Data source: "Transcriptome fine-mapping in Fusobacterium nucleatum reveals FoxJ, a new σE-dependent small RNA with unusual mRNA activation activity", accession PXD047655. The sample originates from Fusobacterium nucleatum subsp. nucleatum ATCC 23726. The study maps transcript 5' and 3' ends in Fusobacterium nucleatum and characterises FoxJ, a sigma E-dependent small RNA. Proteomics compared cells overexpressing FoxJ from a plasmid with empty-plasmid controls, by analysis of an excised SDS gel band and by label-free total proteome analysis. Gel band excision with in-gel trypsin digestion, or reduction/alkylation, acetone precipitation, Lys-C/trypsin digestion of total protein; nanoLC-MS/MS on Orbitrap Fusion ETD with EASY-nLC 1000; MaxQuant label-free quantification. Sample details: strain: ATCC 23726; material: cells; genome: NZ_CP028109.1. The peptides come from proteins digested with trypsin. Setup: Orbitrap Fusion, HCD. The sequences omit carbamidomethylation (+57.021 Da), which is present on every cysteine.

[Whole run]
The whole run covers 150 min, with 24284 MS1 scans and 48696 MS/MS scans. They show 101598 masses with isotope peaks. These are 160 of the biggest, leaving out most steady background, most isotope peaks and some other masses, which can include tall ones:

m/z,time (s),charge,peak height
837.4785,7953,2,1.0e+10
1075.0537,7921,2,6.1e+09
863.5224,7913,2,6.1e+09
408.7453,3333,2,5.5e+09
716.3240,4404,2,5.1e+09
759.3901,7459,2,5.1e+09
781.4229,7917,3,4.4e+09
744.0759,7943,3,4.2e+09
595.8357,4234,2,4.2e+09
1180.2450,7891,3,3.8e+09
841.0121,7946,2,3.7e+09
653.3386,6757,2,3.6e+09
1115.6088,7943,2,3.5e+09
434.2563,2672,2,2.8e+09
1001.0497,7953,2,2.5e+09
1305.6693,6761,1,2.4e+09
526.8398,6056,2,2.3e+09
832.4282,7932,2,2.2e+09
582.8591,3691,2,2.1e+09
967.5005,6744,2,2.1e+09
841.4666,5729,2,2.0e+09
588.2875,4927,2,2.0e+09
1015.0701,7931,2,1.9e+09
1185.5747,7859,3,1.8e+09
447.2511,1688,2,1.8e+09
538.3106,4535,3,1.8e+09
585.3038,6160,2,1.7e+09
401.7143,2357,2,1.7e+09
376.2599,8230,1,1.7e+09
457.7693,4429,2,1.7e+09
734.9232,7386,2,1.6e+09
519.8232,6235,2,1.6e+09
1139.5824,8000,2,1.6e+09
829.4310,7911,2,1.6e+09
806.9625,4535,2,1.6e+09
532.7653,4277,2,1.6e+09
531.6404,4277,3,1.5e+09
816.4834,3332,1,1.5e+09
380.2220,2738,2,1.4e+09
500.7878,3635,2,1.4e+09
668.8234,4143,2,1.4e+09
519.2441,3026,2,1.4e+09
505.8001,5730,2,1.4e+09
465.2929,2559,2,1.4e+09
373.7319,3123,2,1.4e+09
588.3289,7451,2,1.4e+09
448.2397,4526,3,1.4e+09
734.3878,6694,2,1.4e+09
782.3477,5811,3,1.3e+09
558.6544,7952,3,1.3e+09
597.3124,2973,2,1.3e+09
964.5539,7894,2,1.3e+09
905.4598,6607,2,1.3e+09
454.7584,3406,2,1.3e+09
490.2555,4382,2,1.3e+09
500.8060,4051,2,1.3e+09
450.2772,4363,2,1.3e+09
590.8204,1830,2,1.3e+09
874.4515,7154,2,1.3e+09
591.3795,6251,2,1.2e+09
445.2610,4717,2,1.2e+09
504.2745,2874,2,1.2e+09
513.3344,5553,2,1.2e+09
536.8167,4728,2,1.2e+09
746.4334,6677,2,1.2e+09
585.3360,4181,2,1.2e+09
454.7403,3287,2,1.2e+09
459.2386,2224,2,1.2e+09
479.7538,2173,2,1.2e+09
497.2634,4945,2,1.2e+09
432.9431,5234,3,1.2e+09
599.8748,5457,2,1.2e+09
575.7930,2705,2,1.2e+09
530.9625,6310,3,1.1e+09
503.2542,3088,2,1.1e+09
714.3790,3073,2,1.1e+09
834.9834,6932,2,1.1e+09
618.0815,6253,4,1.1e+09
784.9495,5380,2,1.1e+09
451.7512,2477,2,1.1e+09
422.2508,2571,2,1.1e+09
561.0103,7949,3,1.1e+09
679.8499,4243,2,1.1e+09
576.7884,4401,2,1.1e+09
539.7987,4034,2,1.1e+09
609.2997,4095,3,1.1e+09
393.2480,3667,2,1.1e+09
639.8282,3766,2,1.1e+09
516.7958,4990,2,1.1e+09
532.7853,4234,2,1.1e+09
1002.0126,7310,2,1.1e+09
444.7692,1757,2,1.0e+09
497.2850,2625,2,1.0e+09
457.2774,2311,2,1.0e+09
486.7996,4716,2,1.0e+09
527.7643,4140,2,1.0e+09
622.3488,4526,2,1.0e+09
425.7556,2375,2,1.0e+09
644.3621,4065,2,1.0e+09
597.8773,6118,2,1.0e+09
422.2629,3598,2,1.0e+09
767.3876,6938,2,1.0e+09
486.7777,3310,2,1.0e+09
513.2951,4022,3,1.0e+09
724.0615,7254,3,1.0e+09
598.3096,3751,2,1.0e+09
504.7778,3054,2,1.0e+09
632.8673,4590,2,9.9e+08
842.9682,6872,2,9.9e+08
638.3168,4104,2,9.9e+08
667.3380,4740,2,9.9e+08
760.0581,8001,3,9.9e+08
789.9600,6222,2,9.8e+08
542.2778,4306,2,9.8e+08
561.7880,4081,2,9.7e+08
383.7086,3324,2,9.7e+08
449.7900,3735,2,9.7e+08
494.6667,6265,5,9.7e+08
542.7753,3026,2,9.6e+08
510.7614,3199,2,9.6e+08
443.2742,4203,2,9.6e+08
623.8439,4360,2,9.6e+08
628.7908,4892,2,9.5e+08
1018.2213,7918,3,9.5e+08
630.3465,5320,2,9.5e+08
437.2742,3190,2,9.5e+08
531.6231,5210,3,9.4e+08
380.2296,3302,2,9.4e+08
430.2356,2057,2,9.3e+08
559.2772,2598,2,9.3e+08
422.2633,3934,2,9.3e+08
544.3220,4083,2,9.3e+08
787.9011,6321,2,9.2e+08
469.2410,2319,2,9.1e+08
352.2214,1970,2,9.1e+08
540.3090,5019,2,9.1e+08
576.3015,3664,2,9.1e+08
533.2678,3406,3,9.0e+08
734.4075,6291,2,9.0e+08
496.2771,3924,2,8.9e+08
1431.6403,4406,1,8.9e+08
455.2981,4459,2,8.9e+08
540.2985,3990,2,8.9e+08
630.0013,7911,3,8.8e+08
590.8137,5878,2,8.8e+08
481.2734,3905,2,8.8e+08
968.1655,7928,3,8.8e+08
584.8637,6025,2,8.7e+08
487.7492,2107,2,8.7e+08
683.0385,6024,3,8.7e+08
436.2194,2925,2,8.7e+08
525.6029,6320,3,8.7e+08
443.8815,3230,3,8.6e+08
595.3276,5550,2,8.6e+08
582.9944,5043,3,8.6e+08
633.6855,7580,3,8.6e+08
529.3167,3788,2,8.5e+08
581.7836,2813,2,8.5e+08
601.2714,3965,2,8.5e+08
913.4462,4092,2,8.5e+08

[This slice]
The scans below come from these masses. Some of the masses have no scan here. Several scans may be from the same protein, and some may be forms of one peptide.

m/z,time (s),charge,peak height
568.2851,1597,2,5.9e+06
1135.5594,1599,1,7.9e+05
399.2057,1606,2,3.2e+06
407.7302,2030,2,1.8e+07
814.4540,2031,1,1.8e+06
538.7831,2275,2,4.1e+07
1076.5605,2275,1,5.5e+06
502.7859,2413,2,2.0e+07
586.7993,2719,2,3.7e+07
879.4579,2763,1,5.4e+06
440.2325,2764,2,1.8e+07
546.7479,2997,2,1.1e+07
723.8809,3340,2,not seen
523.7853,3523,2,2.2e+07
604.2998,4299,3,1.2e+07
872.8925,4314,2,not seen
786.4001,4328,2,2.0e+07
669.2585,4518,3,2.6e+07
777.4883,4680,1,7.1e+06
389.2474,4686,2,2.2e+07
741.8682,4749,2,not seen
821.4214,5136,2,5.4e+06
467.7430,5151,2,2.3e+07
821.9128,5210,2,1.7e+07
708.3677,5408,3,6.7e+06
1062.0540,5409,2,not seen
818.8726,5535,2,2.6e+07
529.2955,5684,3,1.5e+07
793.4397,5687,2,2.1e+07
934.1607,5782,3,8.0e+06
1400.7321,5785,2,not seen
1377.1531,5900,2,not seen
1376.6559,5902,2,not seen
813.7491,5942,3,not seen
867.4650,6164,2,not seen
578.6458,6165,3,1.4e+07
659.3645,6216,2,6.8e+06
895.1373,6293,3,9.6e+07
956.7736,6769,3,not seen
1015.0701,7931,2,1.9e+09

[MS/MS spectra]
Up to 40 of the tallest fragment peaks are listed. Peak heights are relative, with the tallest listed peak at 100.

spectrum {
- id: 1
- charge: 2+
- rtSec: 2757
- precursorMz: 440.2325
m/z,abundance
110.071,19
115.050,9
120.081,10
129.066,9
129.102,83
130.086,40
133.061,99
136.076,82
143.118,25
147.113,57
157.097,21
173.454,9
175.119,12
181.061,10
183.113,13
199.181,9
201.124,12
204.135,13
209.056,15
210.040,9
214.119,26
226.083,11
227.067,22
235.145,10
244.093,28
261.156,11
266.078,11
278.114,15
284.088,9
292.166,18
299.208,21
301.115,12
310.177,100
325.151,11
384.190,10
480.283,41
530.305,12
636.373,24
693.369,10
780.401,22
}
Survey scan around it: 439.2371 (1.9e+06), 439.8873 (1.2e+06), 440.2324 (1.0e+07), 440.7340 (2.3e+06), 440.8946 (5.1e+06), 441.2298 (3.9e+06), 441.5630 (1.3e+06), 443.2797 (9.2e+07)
Top candidate: DQGVGIYK (prob. 99%)
Source protein: Outer membrane autotransporter barrel domain protein (HMPREF0397_0489, D5RBA4)
Marked peaks:
y1: 147.113
y2: 310.177
y4: 480.283
y6: 636.373
b2: 244.093
b3: 301.115
y1-H2O: 129.102
y1-NH3: 130.086
y2-H2O: 292.166
b2-H2O: 226.083
b2-NH3: 227.067
b3-NH3: 284.088
int GV: 157.097
int GVG: 214.119
Y immonium: 136.076

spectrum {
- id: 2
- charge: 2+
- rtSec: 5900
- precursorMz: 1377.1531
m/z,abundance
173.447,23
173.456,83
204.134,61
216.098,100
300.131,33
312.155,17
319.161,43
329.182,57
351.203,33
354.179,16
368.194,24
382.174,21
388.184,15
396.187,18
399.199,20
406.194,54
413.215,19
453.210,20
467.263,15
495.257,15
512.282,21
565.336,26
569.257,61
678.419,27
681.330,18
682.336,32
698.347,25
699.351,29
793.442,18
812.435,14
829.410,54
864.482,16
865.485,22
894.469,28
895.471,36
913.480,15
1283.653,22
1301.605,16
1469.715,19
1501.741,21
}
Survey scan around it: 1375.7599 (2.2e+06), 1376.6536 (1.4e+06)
Top candidate: no confident match

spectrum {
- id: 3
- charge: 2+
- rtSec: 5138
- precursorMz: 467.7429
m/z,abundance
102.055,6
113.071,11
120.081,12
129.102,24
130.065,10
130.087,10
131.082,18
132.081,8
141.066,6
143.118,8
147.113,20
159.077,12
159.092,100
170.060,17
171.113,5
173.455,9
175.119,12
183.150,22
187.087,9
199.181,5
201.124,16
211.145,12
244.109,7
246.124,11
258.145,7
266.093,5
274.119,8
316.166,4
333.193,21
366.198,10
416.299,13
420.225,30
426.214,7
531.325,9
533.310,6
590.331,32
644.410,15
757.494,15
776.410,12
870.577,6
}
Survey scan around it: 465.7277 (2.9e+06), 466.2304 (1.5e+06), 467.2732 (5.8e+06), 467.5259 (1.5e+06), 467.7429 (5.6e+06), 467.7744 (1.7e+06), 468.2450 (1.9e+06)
Top candidate: GTWGISWK (prob. 99%)
Source protein: Outer membrane autotransporter barrel domain protein (HMPREF0397_0489, D5RBA4)
Marked peaks:
y1: 147.113
y2: 333.193
y3: 420.225
y4: 533.310
y5: 590.331
y6: 776.410
b2: 159.077
y1-H2O: 129.102
y1-NH3: 130.087
y2-NH3: 316.166
b2-H2O: 141.066
a2: 131.082
int GI-CO: 143.118
int GI: 171.113
int IS: 201.124
int WG: 244.109
int SW-CO: 246.124
int GIS: 258.145
int SW: 274.119
W immonium: 159.092

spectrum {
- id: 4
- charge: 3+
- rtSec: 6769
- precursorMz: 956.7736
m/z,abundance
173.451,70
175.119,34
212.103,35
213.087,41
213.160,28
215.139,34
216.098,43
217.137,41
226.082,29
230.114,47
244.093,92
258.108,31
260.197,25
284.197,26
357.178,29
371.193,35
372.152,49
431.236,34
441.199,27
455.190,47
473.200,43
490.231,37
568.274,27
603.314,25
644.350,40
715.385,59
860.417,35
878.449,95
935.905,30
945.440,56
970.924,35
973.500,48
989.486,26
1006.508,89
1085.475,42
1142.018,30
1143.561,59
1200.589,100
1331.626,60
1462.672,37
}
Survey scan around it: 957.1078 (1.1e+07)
Top candidate: NEQTLLTQAYDEMMGHQYANVQQR (prob. 99%)
Source protein: Outer membrane autotransporter barrel domain protein (HMPREF0397_0489, D5RBA4)
Marked peaks:
y1: 175.119
y3: 431.236
y5: 644.350
y6: 715.385
y7: 878.449
y8: 1006.508
y9: 1143.561
y10: 1200.589
y11: 1331.626
y12: 1462.672
y16++: 970.924
y18++: 1085.475
y19++: 1142.018
b2: 244.093
b3: 372.152
b4: 473.200
y8-NH3: 989.486
b2-H2O: 226.082
b4-H2O: 455.190
b5-H2O: 568.274
a2: 216.098
int QT-H2O: 212.103
int TL: 215.139
int QT: 230.114
int EQ: 258.108

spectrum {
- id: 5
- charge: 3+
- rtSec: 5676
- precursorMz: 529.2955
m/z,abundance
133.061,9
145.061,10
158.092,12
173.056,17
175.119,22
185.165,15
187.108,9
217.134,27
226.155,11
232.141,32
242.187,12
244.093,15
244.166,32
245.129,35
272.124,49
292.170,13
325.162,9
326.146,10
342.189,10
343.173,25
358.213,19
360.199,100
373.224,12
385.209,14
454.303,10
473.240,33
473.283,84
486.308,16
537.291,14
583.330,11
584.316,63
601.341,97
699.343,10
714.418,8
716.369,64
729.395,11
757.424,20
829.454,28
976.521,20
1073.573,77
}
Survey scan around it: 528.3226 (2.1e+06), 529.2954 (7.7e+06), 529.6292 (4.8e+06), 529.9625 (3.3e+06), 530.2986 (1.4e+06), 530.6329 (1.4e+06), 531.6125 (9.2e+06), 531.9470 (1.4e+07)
Top candidate: GDVIKPFLDQIQGR (prob. 99%)
Source protein: Outer membrane autotransporter barrel domain protein (HMPREF0397_0489, D5RBA4)
Marked peaks:
y1: 175.119
y2: 232.141
y3: 360.199
y4: 473.283
y5: 601.341
y6: 716.369
y7: 829.454
y8: 976.521
y9: 1073.573
y9++: 537.291
b2: 173.056
b3: 272.124
b4: 385.209
b7: 757.424
y1-NH3: 158.092
y3-H2O: 342.189
y3-NH3: 343.173
y5-NH3: 584.316
y6-NH3: 699.343
a2: 145.061
int PF-CO: 217.134
int KP: 226.155
int IK: 242.187
int DQ: 244.093
int PF: 245.129
int PFL: 358.213
int KPF: 373.224
int PFLD: 473.240
int IKPF: 486.308

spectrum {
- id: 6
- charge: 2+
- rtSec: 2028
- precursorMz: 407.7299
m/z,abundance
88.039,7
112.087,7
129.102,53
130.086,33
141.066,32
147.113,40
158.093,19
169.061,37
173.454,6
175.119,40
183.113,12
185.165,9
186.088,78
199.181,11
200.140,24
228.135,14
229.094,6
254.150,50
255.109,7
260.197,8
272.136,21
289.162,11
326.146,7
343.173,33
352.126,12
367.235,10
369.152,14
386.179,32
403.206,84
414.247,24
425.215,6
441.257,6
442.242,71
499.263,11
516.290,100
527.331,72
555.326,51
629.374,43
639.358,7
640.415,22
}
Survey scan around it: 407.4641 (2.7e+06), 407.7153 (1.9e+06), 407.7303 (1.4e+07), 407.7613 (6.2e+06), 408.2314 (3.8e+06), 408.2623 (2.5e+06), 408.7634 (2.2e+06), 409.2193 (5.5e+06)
Top candidate: ANIINNR (prob. 99%)
Source protein: Outer membrane autotransporter barrel domain protein (HMPREF0397_0489, D5RBA4)
Marked peaks:
y1: 175.119
y2: 289.162
y3: 403.206
y4: 516.290
y5: 629.374
b2: 186.088
y2-NH3: 272.136
y3-NH3: 386.179
y4-NH3: 499.263
b2-NH3: 169.061
a2: 158.093
int NI-CO: 200.140
int NI: 228.135
int NN: 229.094
R-NH3 immonium: 112.087

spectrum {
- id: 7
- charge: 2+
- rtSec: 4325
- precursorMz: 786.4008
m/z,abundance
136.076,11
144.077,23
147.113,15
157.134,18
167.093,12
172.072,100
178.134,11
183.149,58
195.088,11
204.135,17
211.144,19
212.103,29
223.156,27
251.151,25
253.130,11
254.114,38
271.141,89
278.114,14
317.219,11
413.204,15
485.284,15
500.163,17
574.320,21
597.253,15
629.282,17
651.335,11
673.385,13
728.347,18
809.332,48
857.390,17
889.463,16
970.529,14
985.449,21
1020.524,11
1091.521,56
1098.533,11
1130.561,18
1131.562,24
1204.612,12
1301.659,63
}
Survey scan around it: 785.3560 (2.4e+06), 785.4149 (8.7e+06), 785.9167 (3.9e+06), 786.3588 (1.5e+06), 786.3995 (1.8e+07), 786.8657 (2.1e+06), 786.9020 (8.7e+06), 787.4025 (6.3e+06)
Top candidate: NGVPISDSEVEQIGK (prob. 99%)
Source protein: Outer membrane autotransporter barrel domain protein (HMPREF0397_0489, D5RBA4)
Marked peaks:
y1: 147.113
y2: 204.135
y3: 317.219
y5: 574.320
y6: 673.385
y8: 889.463
y10: 1091.521
y11: 1204.612
y12: 1301.659
y12++: 651.335
b2: 172.072
b3: 271.141
b3-H2O: 253.130
b3-NH3: 254.114
a2: 144.077
int PI-CO: 183.149
int PI: 211.144
int PISD: 413.204
int PISDSE: 629.282

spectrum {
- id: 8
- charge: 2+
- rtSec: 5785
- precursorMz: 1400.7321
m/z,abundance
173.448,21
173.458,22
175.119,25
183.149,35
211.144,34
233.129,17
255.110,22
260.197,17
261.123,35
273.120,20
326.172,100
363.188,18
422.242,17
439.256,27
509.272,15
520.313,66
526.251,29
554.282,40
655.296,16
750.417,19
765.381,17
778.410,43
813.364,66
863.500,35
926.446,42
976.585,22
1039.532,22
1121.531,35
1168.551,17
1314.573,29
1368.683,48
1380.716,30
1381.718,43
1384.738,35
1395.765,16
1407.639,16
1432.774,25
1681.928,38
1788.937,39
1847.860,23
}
Top candidate: TKPIDIDGATPPINSQLIIGTEYSEK (prob. 90%)
Source protein: Outer membrane autotransporter barrel domain protein (HMPREF0397_0489, D5RBA4)
Marked peaks:
y3: 363.188
y4: 526.251
y5: 655.296
y7: 813.364
y8: 926.446
y9: 1039.532
y16: 1788.937

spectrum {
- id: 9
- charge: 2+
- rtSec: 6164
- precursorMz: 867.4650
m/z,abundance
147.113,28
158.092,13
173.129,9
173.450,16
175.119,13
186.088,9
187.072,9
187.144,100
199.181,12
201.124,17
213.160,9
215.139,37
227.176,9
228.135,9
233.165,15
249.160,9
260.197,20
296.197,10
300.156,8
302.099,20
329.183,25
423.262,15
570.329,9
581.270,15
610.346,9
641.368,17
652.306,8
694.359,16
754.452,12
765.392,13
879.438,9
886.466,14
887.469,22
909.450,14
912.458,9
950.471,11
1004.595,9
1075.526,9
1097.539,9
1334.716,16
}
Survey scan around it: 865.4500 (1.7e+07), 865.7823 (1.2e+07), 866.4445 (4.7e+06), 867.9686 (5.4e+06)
Top candidate: TINAN[Deamidated]GASHLIAFYIK (prob. 98%)
Source protein: Outer membrane autotransporter barrel domain protein (HMPREF0397_0489, D5RBA4)
Marked peaks:
y1: 147.113
y2: 260.197
y3: 423.262
y4: 570.329
y5: 641.368
y6: 754.452
y8: 1004.595
y11++: 610.346
y12: 1334.716
b2: 215.139
b3: 329.183
a2: 187.144
int NA-CO: 158.092
int NA: 186.088
int AN[Deamidated]: 187.072
int LI-CO: 199.181
int LI: 227.176
int IN: 228.135

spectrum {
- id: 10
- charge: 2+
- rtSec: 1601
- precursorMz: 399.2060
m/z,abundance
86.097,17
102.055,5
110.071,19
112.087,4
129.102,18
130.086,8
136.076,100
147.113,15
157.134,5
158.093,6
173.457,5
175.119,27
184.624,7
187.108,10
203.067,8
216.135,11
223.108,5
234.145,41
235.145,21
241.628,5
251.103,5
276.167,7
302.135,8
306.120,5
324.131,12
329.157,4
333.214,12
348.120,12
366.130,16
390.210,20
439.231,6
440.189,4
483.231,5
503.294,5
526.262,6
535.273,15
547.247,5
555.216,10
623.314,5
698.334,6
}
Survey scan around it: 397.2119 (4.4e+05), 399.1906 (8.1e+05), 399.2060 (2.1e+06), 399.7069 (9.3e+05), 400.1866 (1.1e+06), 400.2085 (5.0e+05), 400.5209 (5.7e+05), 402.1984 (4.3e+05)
Top candidate: VYSDVSK (prob. 99%)
Source protein: Outer membrane autotransporter barrel domain protein (HMPREF0397_0489, D5RBA4)
Marked peaks:
y1: 147.113
y2: 234.145
y3: 333.214
y5: 535.273
y6: 698.334
y1-H2O: 129.102
y1-NH3: 130.086
y2-H2O: 216.135
a2: 235.145
int VS: 187.108
int SD: 203.067
int YS-CO: 223.108
int YS: 251.103
int SDV: 302.135
int YSD-H2O: 348.120
int YSD: 366.130
Y immonium: 136.076

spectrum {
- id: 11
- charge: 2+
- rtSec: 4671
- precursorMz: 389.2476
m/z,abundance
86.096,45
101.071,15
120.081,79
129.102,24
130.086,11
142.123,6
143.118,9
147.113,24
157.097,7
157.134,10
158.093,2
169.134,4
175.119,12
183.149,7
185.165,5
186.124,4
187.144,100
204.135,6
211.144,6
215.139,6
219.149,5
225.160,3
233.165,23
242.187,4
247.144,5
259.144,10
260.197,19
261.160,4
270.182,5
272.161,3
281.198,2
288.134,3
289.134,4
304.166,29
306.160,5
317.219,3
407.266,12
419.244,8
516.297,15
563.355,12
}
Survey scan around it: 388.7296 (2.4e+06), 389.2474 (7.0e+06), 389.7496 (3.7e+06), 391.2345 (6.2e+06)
Top candidate: TLGVFLK (prob. 99%)
Source protein: Outer membrane autotransporter barrel domain protein (HMPREF0397_0489, D5RBA4)
Marked peaks:
y1: 147.113
y2: 260.197
y3: 407.266
y5: 563.355
b2: 215.139
b3: 272.161
y1-H2O: 129.102
y1-NH3: 130.086
y2-H2O: 242.187
a2: 187.144
int GV: 157.097
int VF-CO: 219.149
int FL-CO: 233.165
int VF: 247.144
int FL: 261.160
int LGV: 270.182
int GVF: 304.166
L/I immonium: 86.096
F immonium: 120.081

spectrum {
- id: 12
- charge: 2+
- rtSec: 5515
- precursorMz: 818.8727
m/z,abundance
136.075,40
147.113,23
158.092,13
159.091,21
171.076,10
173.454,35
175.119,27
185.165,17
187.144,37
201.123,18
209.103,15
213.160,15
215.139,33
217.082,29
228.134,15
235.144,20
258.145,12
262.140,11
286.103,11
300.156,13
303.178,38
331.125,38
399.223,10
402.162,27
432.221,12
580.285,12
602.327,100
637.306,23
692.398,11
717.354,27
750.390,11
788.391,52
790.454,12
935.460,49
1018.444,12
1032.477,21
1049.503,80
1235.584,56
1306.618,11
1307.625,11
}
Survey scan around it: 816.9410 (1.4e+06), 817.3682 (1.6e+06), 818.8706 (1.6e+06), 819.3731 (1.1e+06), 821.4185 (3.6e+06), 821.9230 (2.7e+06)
Top candidate: SENAWNFADGLEQR (prob. 75%) or TDNAWNFADGLEQR (prob. 15%)
Another sequence also explains some of the peaks.
Marked peaks for the leading candidate:
y1: 175.119
y2: 303.178
y3: 432.221
y5: 602.327
y6: 717.354
y7: 788.391
y8: 935.460
y9: 1049.503
y10: 1235.584
y11: 1306.618
b2: 217.082
b3: 331.125
b4: 402.162
y1-NH3: 158.092
y9-NH3: 1032.477
int GLE: 300.156
W immonium: 159.091
y11 M+1: 1307.625

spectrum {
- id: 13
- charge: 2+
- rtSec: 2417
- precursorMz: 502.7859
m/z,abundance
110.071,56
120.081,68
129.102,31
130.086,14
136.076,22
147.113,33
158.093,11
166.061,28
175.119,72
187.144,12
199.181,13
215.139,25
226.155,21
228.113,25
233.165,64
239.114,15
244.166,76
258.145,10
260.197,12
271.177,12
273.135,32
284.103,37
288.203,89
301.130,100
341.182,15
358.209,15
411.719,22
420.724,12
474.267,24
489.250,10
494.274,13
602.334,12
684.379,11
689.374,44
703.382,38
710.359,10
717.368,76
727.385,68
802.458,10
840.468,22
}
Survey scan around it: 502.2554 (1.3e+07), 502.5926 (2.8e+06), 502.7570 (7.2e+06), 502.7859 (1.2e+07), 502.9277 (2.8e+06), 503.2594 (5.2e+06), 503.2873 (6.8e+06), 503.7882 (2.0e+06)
Top candidate: FINRGEIR (prob. 90%)
Source protein: Outer membrane autotransporter barrel domain protein (HMPREF0397_0489, D5RBA4)
Marked peaks:
y1: 175.119
y2: 288.203
y4: 474.267
b6: 717.368
y1-NH3: 158.093
y2-NH3: 271.177
y6-NH3: 727.385
y7-NH3: 840.468
a2: 233.165
a6: 689.374
precursor-NH3++: 494.274
F immonium: 120.081

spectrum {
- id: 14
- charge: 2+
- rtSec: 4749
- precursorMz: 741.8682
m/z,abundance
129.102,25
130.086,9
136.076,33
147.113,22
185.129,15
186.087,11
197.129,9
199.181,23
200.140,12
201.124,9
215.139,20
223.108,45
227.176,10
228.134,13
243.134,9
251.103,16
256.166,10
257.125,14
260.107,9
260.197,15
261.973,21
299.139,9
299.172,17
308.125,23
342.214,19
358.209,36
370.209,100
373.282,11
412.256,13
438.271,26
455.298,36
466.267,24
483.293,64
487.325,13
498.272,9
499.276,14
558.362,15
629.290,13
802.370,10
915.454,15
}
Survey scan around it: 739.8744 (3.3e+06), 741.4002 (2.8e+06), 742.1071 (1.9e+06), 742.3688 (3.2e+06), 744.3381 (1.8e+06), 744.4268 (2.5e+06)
Top candidate: SYGFILNNTDPNK (prob. 99%)
Source protein: Outer membrane autotransporter barrel domain protein (HMPREF0397_0489, D5RBA4)
Marked peaks:
y1: 147.113
y3: 358.209
y7: 802.370
y8: 915.454
b2: 251.103
b3: 308.125
y1-H2O: 129.102
y1-NH3: 130.086
a2: 223.108
Y immonium: 136.076

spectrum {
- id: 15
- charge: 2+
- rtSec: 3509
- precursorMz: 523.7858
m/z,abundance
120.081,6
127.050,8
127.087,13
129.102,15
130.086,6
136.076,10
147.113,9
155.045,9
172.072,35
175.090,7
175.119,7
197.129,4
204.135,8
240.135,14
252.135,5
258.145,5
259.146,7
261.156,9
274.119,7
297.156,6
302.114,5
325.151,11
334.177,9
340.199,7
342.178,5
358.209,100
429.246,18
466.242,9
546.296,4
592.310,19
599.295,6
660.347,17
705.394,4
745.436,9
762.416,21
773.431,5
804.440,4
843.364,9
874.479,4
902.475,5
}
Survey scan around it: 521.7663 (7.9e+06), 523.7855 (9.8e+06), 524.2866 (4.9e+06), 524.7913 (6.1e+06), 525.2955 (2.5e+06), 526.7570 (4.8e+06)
Top candidate: GNIGIYAPGGK (prob. 99%)
Source protein: Outer membrane autotransporter barrel domain protein (HMPREF0397_0489, D5RBA4)
Marked peaks:
y1: 147.113
y2: 204.135
y3: 261.156
y4: 358.209
y5: 429.246
y6: 592.310
y7: 705.394
y8: 762.416
b2: 172.072
b4: 342.178
y1-H2O: 129.102
y1-NH3: 130.086
y4-H2O: 340.199
b2-NH3: 155.045
b4-NH3: 325.151
int GIY: 334.177
Y immonium: 136.076

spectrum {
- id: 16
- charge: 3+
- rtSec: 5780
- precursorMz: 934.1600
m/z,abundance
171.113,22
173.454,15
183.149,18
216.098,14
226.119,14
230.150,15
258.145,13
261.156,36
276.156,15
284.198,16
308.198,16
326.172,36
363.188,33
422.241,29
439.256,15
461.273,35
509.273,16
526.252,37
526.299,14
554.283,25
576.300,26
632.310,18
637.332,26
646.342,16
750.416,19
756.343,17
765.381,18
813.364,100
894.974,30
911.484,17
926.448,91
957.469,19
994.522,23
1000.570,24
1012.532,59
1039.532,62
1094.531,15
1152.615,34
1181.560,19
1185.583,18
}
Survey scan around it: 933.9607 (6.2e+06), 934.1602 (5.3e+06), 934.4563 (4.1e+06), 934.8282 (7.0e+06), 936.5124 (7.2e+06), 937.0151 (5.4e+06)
Same neutral mass as scan 8, at another charge and at about the same time. The peaks in common include scan 8's y3, y4, y7, y8 and y9.
Top candidate: TKPIDIDGATPPINSQLIIGTEYSEK (prob. 90%)
Source protein: Outer membrane autotransporter barrel domain protein (HMPREF0397_0489, D5RBA4)
Marked peaks:
y2: 276.156
y3: 363.188
y4: 526.252
y6: 756.343
y7: 813.364
y8: 926.448
y9: 1039.532
y10: 1152.615
y16++: 894.974
b2: 230.150
b9: 911.484
b10: 1012.532
y2-H2O: 258.145
b10-H2O: 994.522
int IG: 171.113
int SQ: 216.098
int IIG: 284.198
int PPI: 308.198
int PID: 326.172
int PPIN: 422.241
int PIDI: 439.256
int PPINS: 509.273
int PIDID: 554.283
int PPINSQ: 637.332

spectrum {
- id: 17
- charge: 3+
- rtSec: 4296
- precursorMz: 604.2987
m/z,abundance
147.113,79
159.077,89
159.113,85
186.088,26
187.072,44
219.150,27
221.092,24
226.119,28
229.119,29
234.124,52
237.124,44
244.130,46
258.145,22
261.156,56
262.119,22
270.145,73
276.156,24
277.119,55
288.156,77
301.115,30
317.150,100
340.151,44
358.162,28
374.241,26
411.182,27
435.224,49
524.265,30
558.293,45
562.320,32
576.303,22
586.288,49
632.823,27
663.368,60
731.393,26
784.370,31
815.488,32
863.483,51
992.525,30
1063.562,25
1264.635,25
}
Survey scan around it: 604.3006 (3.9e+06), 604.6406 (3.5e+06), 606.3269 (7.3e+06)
Top candidate: no reliable match

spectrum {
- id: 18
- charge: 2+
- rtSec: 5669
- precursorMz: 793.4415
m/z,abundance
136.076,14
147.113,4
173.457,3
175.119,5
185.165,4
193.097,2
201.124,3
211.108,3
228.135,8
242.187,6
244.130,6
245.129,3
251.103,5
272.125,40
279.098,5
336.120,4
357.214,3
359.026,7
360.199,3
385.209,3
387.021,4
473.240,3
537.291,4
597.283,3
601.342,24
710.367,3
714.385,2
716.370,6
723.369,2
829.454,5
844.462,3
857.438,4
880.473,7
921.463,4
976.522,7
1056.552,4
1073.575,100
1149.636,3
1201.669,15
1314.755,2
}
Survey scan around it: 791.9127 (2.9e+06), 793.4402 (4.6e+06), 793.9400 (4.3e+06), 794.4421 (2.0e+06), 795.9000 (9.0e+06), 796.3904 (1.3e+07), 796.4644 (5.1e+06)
The same neutral mass as scan 5, at another charge and at about the same time. Shared peaks include scan 5's y1, y3, y5, y6, y7, y8, y9 and y9++.
Top candidate: GDVIKPFLDQIQGR (prob. 99%)
Source protein: Outer membrane autotransporter barrel domain protein (HMPREF0397_0489, D5RBA4)
Marked peaks:
y1: 175.119
y3: 360.199
y5: 601.342
y6: 716.370
y7: 829.454
y8: 976.522
y9: 1073.575
y9++: 537.291
y10: 1201.669
y11: 1314.755
b3: 272.125
b4: 385.209
y9-NH3: 1056.552
a3: 244.130
a4: 357.214
int IK: 242.187
int PF: 245.129
int PFLD: 473.240
int PFLDQI: 714.385

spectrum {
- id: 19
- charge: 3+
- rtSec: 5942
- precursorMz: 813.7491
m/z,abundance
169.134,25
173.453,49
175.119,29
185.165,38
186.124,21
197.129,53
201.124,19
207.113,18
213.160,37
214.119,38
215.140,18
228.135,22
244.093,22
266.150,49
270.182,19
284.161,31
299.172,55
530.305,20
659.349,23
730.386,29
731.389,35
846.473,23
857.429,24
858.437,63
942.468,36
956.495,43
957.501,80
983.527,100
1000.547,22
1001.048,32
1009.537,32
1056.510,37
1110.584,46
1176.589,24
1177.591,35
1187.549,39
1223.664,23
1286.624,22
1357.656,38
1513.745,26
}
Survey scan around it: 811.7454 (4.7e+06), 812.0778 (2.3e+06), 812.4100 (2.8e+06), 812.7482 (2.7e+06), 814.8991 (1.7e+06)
Top candidate: VNENVTGLVGVAVMNGSTLENHGK (prob. 90%)
Source protein: Outer membrane autotransporter barrel domain protein (HMPREF0397_0489, D5RBA4)
Marked peaks:
y9: 942.468
y10: 1056.510
y11: 1187.549
y12: 1286.624
y13: 1357.656
y15: 1513.745
b2: 214.119
b10: 983.527
a2: 186.124
int GVA: 228.135
int GLV: 270.182

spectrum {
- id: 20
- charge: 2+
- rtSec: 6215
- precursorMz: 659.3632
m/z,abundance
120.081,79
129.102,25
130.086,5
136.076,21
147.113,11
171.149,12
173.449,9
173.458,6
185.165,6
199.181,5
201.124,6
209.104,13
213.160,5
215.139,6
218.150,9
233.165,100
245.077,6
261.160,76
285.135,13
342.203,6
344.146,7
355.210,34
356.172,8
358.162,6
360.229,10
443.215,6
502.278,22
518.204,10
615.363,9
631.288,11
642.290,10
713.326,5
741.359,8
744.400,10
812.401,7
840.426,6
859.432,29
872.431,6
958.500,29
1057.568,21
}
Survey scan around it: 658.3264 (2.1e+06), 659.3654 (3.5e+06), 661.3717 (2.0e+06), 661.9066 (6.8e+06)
Top candidate: FLVVDEIFHAK (prob. 99%)
Source protein: Outer membrane autotransporter barrel domain protein (HMPREF0397_0489, D5RBA4)
Marked peaks:
y1: 147.113
y2: 218.150
y3: 355.210
y4: 502.278
y5: 615.363
y6: 744.400
y7: 859.432
y8: 958.500
y9: 1057.568
b2: 261.160
b3: 360.229
y1-H2O: 129.102
y1-NH3: 130.086
y2-NH3: 201.124
a2: 233.165
int LV-CO: 185.165
int HA: 209.104
int LV: 213.160
int DE: 245.077
int FH: 285.135
int VDE: 344.146
int FHA: 356.172
int DEI: 358.162
int VVDE: 443.215
F immonium: 120.081

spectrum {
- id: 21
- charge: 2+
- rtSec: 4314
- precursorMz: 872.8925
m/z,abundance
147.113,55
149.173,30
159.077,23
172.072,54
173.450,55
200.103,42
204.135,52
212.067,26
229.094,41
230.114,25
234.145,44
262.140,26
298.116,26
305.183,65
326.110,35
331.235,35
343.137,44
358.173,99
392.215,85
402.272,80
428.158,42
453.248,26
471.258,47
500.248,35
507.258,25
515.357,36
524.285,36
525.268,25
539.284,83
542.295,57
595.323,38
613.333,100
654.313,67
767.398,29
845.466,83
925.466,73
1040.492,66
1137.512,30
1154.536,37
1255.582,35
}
Top candidate: NGGDFTNNGTIDFSTGK (prob. 99%)
Source protein: Outer membrane autotransporter barrel domain protein (HMPREF0397_0489, D5RBA4) (or a close relative)
Marked peaks:
y1: 147.113
y2: 204.135
y3: 305.183
y4: 392.215
y5: 539.284
y6: 654.313
y7: 767.398
y9: 925.466
b2: 172.072
b3: 229.094
b3-NH3: 212.067
b4-H2O: 326.110

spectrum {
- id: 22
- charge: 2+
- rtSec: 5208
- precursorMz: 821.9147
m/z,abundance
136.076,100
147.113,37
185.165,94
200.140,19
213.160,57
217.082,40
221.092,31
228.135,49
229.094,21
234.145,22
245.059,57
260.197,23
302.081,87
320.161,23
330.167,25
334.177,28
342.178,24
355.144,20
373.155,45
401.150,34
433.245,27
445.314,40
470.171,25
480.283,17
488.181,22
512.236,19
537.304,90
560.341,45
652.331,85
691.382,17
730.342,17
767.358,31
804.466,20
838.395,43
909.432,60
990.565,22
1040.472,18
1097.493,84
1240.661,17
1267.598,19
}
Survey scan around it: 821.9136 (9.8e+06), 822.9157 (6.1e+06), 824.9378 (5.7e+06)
Top candidate: IVYGIGMAADN[Deamidated]GGYIK (prob. 99%)
Source protein: Outer membrane autotransporter barrel domain protein (HMPREF0397_0489, D5RBA4)
Marked peaks:
y1: 147.113
y2: 260.197
y4: 480.283
y5: 537.304
y6: 652.331
y7: 767.358
y8: 838.395
y9: 909.432
y10: 1040.472
y11: 1097.493
y13: 1267.598
b2: 213.160
b4: 433.245
a2: 185.165
int YG: 221.092
int GIG: 228.135
int VYG: 320.161
int YGI: 334.177
Y immonium: 136.076

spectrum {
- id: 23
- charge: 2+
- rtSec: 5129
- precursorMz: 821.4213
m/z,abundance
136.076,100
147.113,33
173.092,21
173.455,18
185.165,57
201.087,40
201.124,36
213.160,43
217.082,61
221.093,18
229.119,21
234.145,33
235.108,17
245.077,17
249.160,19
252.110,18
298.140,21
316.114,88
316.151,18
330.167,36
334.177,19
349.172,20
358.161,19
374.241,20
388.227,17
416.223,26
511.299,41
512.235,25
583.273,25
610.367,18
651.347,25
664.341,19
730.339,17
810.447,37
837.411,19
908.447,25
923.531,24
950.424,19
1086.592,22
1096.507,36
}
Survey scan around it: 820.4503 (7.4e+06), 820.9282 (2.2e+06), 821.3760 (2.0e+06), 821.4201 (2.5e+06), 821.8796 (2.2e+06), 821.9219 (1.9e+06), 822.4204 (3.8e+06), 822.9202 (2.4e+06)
Against scan 22, this peptide measures about 0.99 Da lighter. Shared peaks include that scan's b2 and y1. Moved by the same mass: that scan's y6 to 651.347, y8 to 837.411, y9 to 908.447, y11 to 1096.507.
Top candidate: IVYGIGMAADNGGYIK (prob. 90%)
Source protein: Outer membrane autotransporter barrel domain protein (HMPREF0397_0489, D5RBA4)
Marked peaks:
y1: 147.113
y6: 651.347
y8: 837.411
y9: 908.447
y11: 1096.507
b2: 213.160
a2: 185.165
int YGI: 334.177
Y immonium: 136.076
Likely co-fragmented peptide: AEDLEYLAEVHNIK (2+), giving b2 201.087, b3 316.114, y3 374.241, y4 511.299, y5 610.367, y7 810.447, y8 923.531, y9 1086.592

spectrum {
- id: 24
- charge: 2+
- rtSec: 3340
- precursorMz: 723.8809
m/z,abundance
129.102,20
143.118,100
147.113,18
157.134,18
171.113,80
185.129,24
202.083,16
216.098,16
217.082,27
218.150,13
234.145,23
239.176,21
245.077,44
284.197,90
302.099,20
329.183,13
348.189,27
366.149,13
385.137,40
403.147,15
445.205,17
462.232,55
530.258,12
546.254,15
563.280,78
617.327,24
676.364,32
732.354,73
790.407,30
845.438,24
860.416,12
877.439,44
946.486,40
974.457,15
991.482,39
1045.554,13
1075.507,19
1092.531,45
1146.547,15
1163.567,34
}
Top candidate: GILATNSNLTNNSK (prob. 99%)
Source protein: Outer membrane autotransporter barrel domain protein (HMPREF0397_0489, D5RBA4)
Marked peaks:
y1: 147.113
y2: 234.145
y3: 348.189
y4: 462.232
y5: 563.280
y6: 676.364
y7: 790.407
y8: 877.439
y9: 991.482
y10: 1092.531
y11: 1163.567
b2: 171.113
b3: 284.197
y1-H2O: 129.102
y4-NH3: 445.205
y5-NH3: 546.254
y8-NH3: 860.416
y9-NH3: 974.457
y10-NH3: 1075.507
y11-NH3: 1146.547
a2: 143.118
int LA-CO: 157.134
int LA: 185.129
int NS: 202.083
int TN: 216.098
int NLT: 329.183

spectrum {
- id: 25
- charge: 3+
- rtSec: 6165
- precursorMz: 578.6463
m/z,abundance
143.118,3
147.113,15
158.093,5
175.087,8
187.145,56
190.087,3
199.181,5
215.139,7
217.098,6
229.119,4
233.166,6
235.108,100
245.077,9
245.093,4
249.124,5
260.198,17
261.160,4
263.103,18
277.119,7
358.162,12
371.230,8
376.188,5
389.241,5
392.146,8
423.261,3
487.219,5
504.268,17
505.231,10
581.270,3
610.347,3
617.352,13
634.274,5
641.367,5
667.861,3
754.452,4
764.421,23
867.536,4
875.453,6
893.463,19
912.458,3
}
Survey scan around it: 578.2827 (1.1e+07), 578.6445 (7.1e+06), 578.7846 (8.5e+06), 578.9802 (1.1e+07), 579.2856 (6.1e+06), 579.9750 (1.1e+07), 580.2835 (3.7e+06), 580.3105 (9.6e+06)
The same neutral mass as scan 9, in a different charge state and at about the same time. Recurring here: that scan's b2, y1, y2, y3, y5, y6 and y11++.
Top candidate: TINAN[Deamidated]GASHLIAFYIK (prob. 95%)
Source protein: Outer membrane autotransporter barrel domain protein (HMPREF0397_0489, D5RBA4)
Marked peaks:
y1: 147.113
y2: 260.198
y3: 423.261
y5: 641.367
y6: 754.452
y7: 867.536
y11++: 610.347
y12++: 667.861
b2: 215.139
a2: 187.145

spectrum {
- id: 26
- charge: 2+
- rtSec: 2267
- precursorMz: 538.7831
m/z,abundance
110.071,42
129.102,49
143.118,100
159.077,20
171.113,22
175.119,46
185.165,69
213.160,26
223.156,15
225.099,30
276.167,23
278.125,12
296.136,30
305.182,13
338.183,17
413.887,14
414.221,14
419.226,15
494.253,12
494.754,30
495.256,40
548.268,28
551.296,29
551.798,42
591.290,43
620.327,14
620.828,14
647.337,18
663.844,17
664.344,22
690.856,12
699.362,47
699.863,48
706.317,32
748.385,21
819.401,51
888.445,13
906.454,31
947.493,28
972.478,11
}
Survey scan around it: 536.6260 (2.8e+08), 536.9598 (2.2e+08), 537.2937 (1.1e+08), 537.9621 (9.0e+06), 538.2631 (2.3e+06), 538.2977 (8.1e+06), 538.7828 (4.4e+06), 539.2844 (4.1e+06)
Top candidate: GIGTTVENTGK (prob. 99%)
Source protein: Outer membrane autotransporter barrel domain protein (HMPREF0397_0489, D5RBA4)
Marked peaks:
y3: 305.182
y4: 419.226
y5: 548.268
y6: 647.337
y7: 748.385
y9: 906.454
b2: 171.113
y1-H2O: 129.102
y9-H2O: 888.445
a2: 143.118

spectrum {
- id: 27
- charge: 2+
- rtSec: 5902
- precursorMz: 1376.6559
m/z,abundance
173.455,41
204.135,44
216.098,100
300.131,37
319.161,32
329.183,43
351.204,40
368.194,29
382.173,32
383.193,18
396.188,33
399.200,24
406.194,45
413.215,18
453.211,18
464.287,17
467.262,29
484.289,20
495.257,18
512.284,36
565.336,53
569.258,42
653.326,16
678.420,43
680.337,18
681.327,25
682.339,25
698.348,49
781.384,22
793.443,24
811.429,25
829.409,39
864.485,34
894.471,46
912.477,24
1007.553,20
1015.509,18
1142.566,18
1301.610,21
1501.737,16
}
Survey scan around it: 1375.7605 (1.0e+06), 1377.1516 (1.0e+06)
Top candidate: TNIYTNTDAGTVSLGNDSVFLYSN[Deamidated]GK (prob. 90%)
Source protein: Outer membrane autotransporter barrel domain protein (HMPREF0397_0489, D5RBA4)
Marked peaks:
y2: 204.135
y3: 319.161
y4: 406.194
y5: 569.258
y6: 682.339
y7: 829.409
y9: 1015.509
y12: 1301.610
b2: 216.098
b3: 329.183

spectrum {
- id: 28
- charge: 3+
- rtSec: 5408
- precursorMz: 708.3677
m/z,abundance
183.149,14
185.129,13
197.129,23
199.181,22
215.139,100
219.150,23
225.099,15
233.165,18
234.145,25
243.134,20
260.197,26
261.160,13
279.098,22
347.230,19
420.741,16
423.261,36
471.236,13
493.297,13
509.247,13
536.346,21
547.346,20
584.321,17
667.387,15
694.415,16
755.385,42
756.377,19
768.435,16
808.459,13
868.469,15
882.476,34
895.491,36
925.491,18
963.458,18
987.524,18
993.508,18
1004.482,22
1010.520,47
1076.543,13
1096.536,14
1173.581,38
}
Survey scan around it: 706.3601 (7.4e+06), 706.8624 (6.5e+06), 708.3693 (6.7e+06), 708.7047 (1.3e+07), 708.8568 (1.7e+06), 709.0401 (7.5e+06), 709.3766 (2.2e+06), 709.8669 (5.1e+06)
Top candidate: FVSHLGNLGSTQNTMLYLK (prob. 99%)
Source protein: Outer membrane autotransporter barrel domain protein (HMPREF0397_0489, D5RBA4)
Marked peaks:
y2: 260.197
y3: 423.261
y4: 536.346
y5: 667.387
y6: 768.435
y7: 882.476
b4: 471.236
b5: 584.321
b7: 755.385
b8: 868.469
b9: 925.491
y8-NH3: 993.508
b11-NH3: 1096.536
a2: 219.150
int TMLY: 509.247

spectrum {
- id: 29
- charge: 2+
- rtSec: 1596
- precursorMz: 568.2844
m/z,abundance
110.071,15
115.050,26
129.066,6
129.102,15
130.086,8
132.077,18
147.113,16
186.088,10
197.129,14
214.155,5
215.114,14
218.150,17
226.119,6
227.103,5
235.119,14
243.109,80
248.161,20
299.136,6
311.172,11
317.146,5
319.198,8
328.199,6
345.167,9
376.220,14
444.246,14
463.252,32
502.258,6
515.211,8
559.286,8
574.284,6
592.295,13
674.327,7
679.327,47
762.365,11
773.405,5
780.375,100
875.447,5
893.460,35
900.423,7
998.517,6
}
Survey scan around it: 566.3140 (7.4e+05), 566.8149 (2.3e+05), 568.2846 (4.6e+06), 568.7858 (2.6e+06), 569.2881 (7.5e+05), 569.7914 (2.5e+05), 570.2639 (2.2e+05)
Top candidate: GGQITSESGATK (prob. 99%)
Source protein: Outer membrane autotransporter barrel domain protein (HMPREF0397_0489, D5RBA4)
Marked peaks:
y1: 147.113
y2: 248.161
y3: 319.198
y4: 376.220
y5: 463.252
y6: 592.295
y7: 679.327
y8: 780.375
y9: 893.460
b2: 115.050
b3: 243.109
y1-H2O: 129.102
y1-NH3: 130.086
y6-H2O: 574.284
y8-H2O: 762.365
y9-H2O: 875.447
y10-H2O++: 502.258
a3: 215.114
int GA: 129.066
int GQ: 186.088
int SGAT: 317.146

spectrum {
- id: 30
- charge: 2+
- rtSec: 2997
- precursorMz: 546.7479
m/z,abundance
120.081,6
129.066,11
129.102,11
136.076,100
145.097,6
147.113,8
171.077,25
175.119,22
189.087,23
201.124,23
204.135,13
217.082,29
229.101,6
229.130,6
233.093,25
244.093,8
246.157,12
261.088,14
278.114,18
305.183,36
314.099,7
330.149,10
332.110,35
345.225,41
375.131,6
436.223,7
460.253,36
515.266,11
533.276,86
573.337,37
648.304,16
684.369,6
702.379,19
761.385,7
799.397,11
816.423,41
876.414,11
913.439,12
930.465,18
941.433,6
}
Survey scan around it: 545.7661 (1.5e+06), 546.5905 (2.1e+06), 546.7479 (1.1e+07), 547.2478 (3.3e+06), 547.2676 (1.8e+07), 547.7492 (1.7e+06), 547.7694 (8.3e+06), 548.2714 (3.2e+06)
Top candidate: TDDIDPMTGK (prob. 99%)
Source protein: Outer membrane autotransporter barrel domain protein (HMPREF0397_0489, D5RBA4)
Marked peaks:
y1: 147.113
y2: 204.135
y3: 305.183
y4: 436.223
y5: 533.276
y6: 648.304
y7: 761.385
y8: 876.414
b2: 217.082
b3: 332.110
y1-H2O: 129.102
y5-H2O: 515.266
b3-H2O: 314.099
a2: 189.087
int PMT: 330.149
Likely co-fragmented peptide: YNNELDVAR (2+), giving y1 175.119, y2 246.157, b2 278.114, y3 345.225, y4 460.253, y5 573.337, y6 702.379, y7 816.423, y8 930.465

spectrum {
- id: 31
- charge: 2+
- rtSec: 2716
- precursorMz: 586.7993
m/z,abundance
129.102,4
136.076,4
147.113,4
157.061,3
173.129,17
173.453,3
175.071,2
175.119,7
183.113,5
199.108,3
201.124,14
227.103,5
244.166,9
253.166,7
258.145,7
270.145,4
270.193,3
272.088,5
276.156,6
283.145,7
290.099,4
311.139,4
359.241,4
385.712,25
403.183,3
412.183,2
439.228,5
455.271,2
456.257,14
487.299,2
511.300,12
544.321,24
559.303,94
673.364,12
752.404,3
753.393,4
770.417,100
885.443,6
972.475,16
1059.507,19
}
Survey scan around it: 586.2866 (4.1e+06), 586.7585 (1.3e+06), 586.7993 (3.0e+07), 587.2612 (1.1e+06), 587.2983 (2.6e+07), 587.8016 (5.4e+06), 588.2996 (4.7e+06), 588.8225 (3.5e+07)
Top candidate: ISSDPEGQALR (prob. 99%)
Source protein: Outer membrane autotransporter barrel domain protein (HMPREF0397_0489, D5RBA4)
Marked peaks:
y1: 175.119
y3: 359.241
y4: 487.299
y5: 544.321
y6: 673.364
y7: 770.417
y7++: 385.712
y8: 885.443
y9: 972.475
y10: 1059.507
b2: 201.124
b4: 403.183
y2-H2O: 270.193
y7-H2O: 752.404
y7-NH3: 753.393
b2-H2O: 183.113
b3-H2O: 270.145
a2: 173.129
int SS-H2O: 157.061
int SS: 175.071
int PE-CO: 199.108
int PE: 227.103
int SSD-H2O: 272.088
int SSD: 290.099
int PEGQ: 412.183

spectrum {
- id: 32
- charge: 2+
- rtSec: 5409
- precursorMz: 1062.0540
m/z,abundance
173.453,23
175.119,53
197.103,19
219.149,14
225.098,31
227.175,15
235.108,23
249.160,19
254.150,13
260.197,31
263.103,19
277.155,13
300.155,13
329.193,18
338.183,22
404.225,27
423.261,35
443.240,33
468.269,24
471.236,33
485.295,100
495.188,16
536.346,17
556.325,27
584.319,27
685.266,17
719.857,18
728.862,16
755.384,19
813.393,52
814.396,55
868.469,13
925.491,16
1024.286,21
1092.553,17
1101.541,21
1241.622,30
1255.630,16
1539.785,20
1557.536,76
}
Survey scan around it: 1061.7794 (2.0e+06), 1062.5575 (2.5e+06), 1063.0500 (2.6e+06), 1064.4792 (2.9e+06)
The same neutral mass as scan 28, in a different charge state and at about the same time. The peaks in common include scan 28's b4, b5, b7, b8, b9, y2, y3 and y4.
Top candidate: FVSHLGNLGSTQNTMLYLK (prob. 95%)
Source protein: Outer membrane autotransporter barrel domain protein (HMPREF0397_0489, D5RBA4)
Marked peaks:
y2: 260.197
y3: 423.261
y4: 536.346
y11: 1255.630
y14: 1539.785
b4: 471.236
b5: 584.319
b7: 755.384
b8: 868.469
b9: 925.491
b12: 1241.622
b14++: 728.862
b14-H2O++: 719.857
a2: 219.149
a4: 443.240
a5: 556.325
int SHL: 338.183

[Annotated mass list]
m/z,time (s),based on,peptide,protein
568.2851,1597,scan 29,GGQITSESGATK,Outer membrane autotransporter barrel domain protein (D5RBA4)
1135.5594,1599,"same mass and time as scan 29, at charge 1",GGQITSESGATK,Outer membrane autotransporter barrel domain protein (D5RBA4)
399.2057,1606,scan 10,VYSDVSK,Outer membrane autotransporter barrel domain protein (D5RBA4)
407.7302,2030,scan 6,ANIINNR,Outer membrane autotransporter barrel domain protein (D5RBA4)
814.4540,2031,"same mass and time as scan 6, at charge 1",ANIINNR,Outer membrane autotransporter barrel domain protein (D5RBA4)
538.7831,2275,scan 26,GIGTTVENTGK,Outer membrane autotransporter barrel domain protein (D5RBA4)
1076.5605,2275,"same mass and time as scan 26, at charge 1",GIGTTVENTGK,Outer membrane autotransporter barrel domain protein (D5RBA4)
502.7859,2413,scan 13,FINRGEIR,Outer membrane autotransporter barrel domain protein (D5RBA4)
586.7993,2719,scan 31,ISSDPEGQALR,Outer membrane autotransporter barrel domain protein (D5RBA4)
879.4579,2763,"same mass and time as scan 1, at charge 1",DQGVGIYK,Outer membrane autotransporter barrel domain protein (D5RBA4)
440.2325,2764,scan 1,DQGVGIYK,Outer membrane autotransporter barrel domain protein (D5RBA4)
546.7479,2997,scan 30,TDDIDPMTGK,Outer membrane autotransporter barrel domain protein (D5RBA4)
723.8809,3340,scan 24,GILATNSNLTNNSK,Outer membrane autotransporter barrel domain protein (D5RBA4)
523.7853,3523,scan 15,GNIGIYAPGGK,Outer membrane autotransporter barrel domain protein (D5RBA4)
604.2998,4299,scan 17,unassigned,-
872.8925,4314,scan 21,NGGDFTNNGTIDFSTGK,Outer membrane autotransporter barrel domain protein (D5RBA4) (or a close relative)
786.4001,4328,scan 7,NGVPISDSEVEQIGK,Outer membrane autotransporter barrel domain protein (D5RBA4)
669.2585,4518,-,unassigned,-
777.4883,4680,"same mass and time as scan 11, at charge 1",TLGVFLK,Outer membrane autotransporter barrel domain protein (D5RBA4)
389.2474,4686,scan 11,TLGVFLK,Outer membrane autotransporter barrel domain protein (D5RBA4)
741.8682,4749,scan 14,SYGFILNNTDPNK,Outer membrane autotransporter barrel domain protein (D5RBA4)
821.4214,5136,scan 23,IVYGIGMAADNGGYIK,Outer membrane autotransporter barrel domain protein (D5RBA4)
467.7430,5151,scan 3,GTWGISWK,Outer membrane autotransporter barrel domain protein (D5RBA4)
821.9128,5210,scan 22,IVYGIGMAADN[Deamidated]GGYIK,Outer membrane autotransporter barrel domain protein (D5RBA4)
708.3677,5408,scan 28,FVSHLGNLGSTQNTMLYLK,Outer membrane autotransporter barrel domain protein (D5RBA4)
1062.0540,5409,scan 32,FVSHLGNLGSTQNTMLYLK,Outer membrane autotransporter barrel domain protein (D5RBA4)
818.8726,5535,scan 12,SENAWNFADGLEQR (uncertain),-
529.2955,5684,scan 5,GDVIKPFLDQIQGR,Outer membrane autotransporter barrel domain protein (D5RBA4)
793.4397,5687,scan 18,GDVIKPFLDQIQGR,Outer membrane autotransporter barrel domain protein (D5RBA4)
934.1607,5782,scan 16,TKPIDIDGATPPINSQLIIGTEYSEK,Outer membrane autotransporter barrel domain protein (D5RBA4)
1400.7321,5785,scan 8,TKPIDIDGATPPINSQLIIGTEYSEK,Outer membrane autotransporter barrel domain protein (D5RBA4)
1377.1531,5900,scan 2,unassigned,-
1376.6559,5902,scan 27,TNIYTNTDAGTVSLGNDSVFLYSN[Deamidated]GK,Outer membrane autotransporter barrel domain protein (D5RBA4)
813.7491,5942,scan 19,VNENVTGLVGVAVMNGSTLENHGK,Outer membrane autotransporter barrel domain protein (D5RBA4)
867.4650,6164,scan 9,TINAN[Deamidated]GASHLIAFYIK,Outer membrane autotransporter barrel domain protein (D5RBA4)
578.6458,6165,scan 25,TINAN[Deamidated]GASHLIAFYIK,Outer membrane autotransporter barrel domain protein (D5RBA4)
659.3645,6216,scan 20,FLVVDEIFHAK,Outer membrane autotransporter barrel domain protein (D5RBA4)
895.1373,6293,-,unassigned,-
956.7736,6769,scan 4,NEQTLLTQAYDEMMGHQYANVQQR,Outer membrane autotransporter barrel domain protein (D5RBA4)
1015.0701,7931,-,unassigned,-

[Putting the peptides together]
- Scans 1, 3, 4, 5, 6, 7, 8, 9, 10, 11, 13, 14, 15, 16, 18, 19, 20, 21, 22, 23, 24, 25, 26, 27, 28, 29, 30, 31 and 32: 24 peptides of Outer membrane autotransporter barrel domain protein (HMPREF0397_0489, D5RBA4). These scans cover residues 2562-2573, 2695-2713, 2783-2796, 2830-2836, 2906-2913, 2962-3051, 3063-3095, 3114-3124, 3152-3159, 3171-3194, 3235-3242, 3260-3270, 3296-3310, 3333-3358, 3368-3381, 3459-3482 and 3613-3623 of its 3786 residues. 1 of the peptides could also come from a close relative.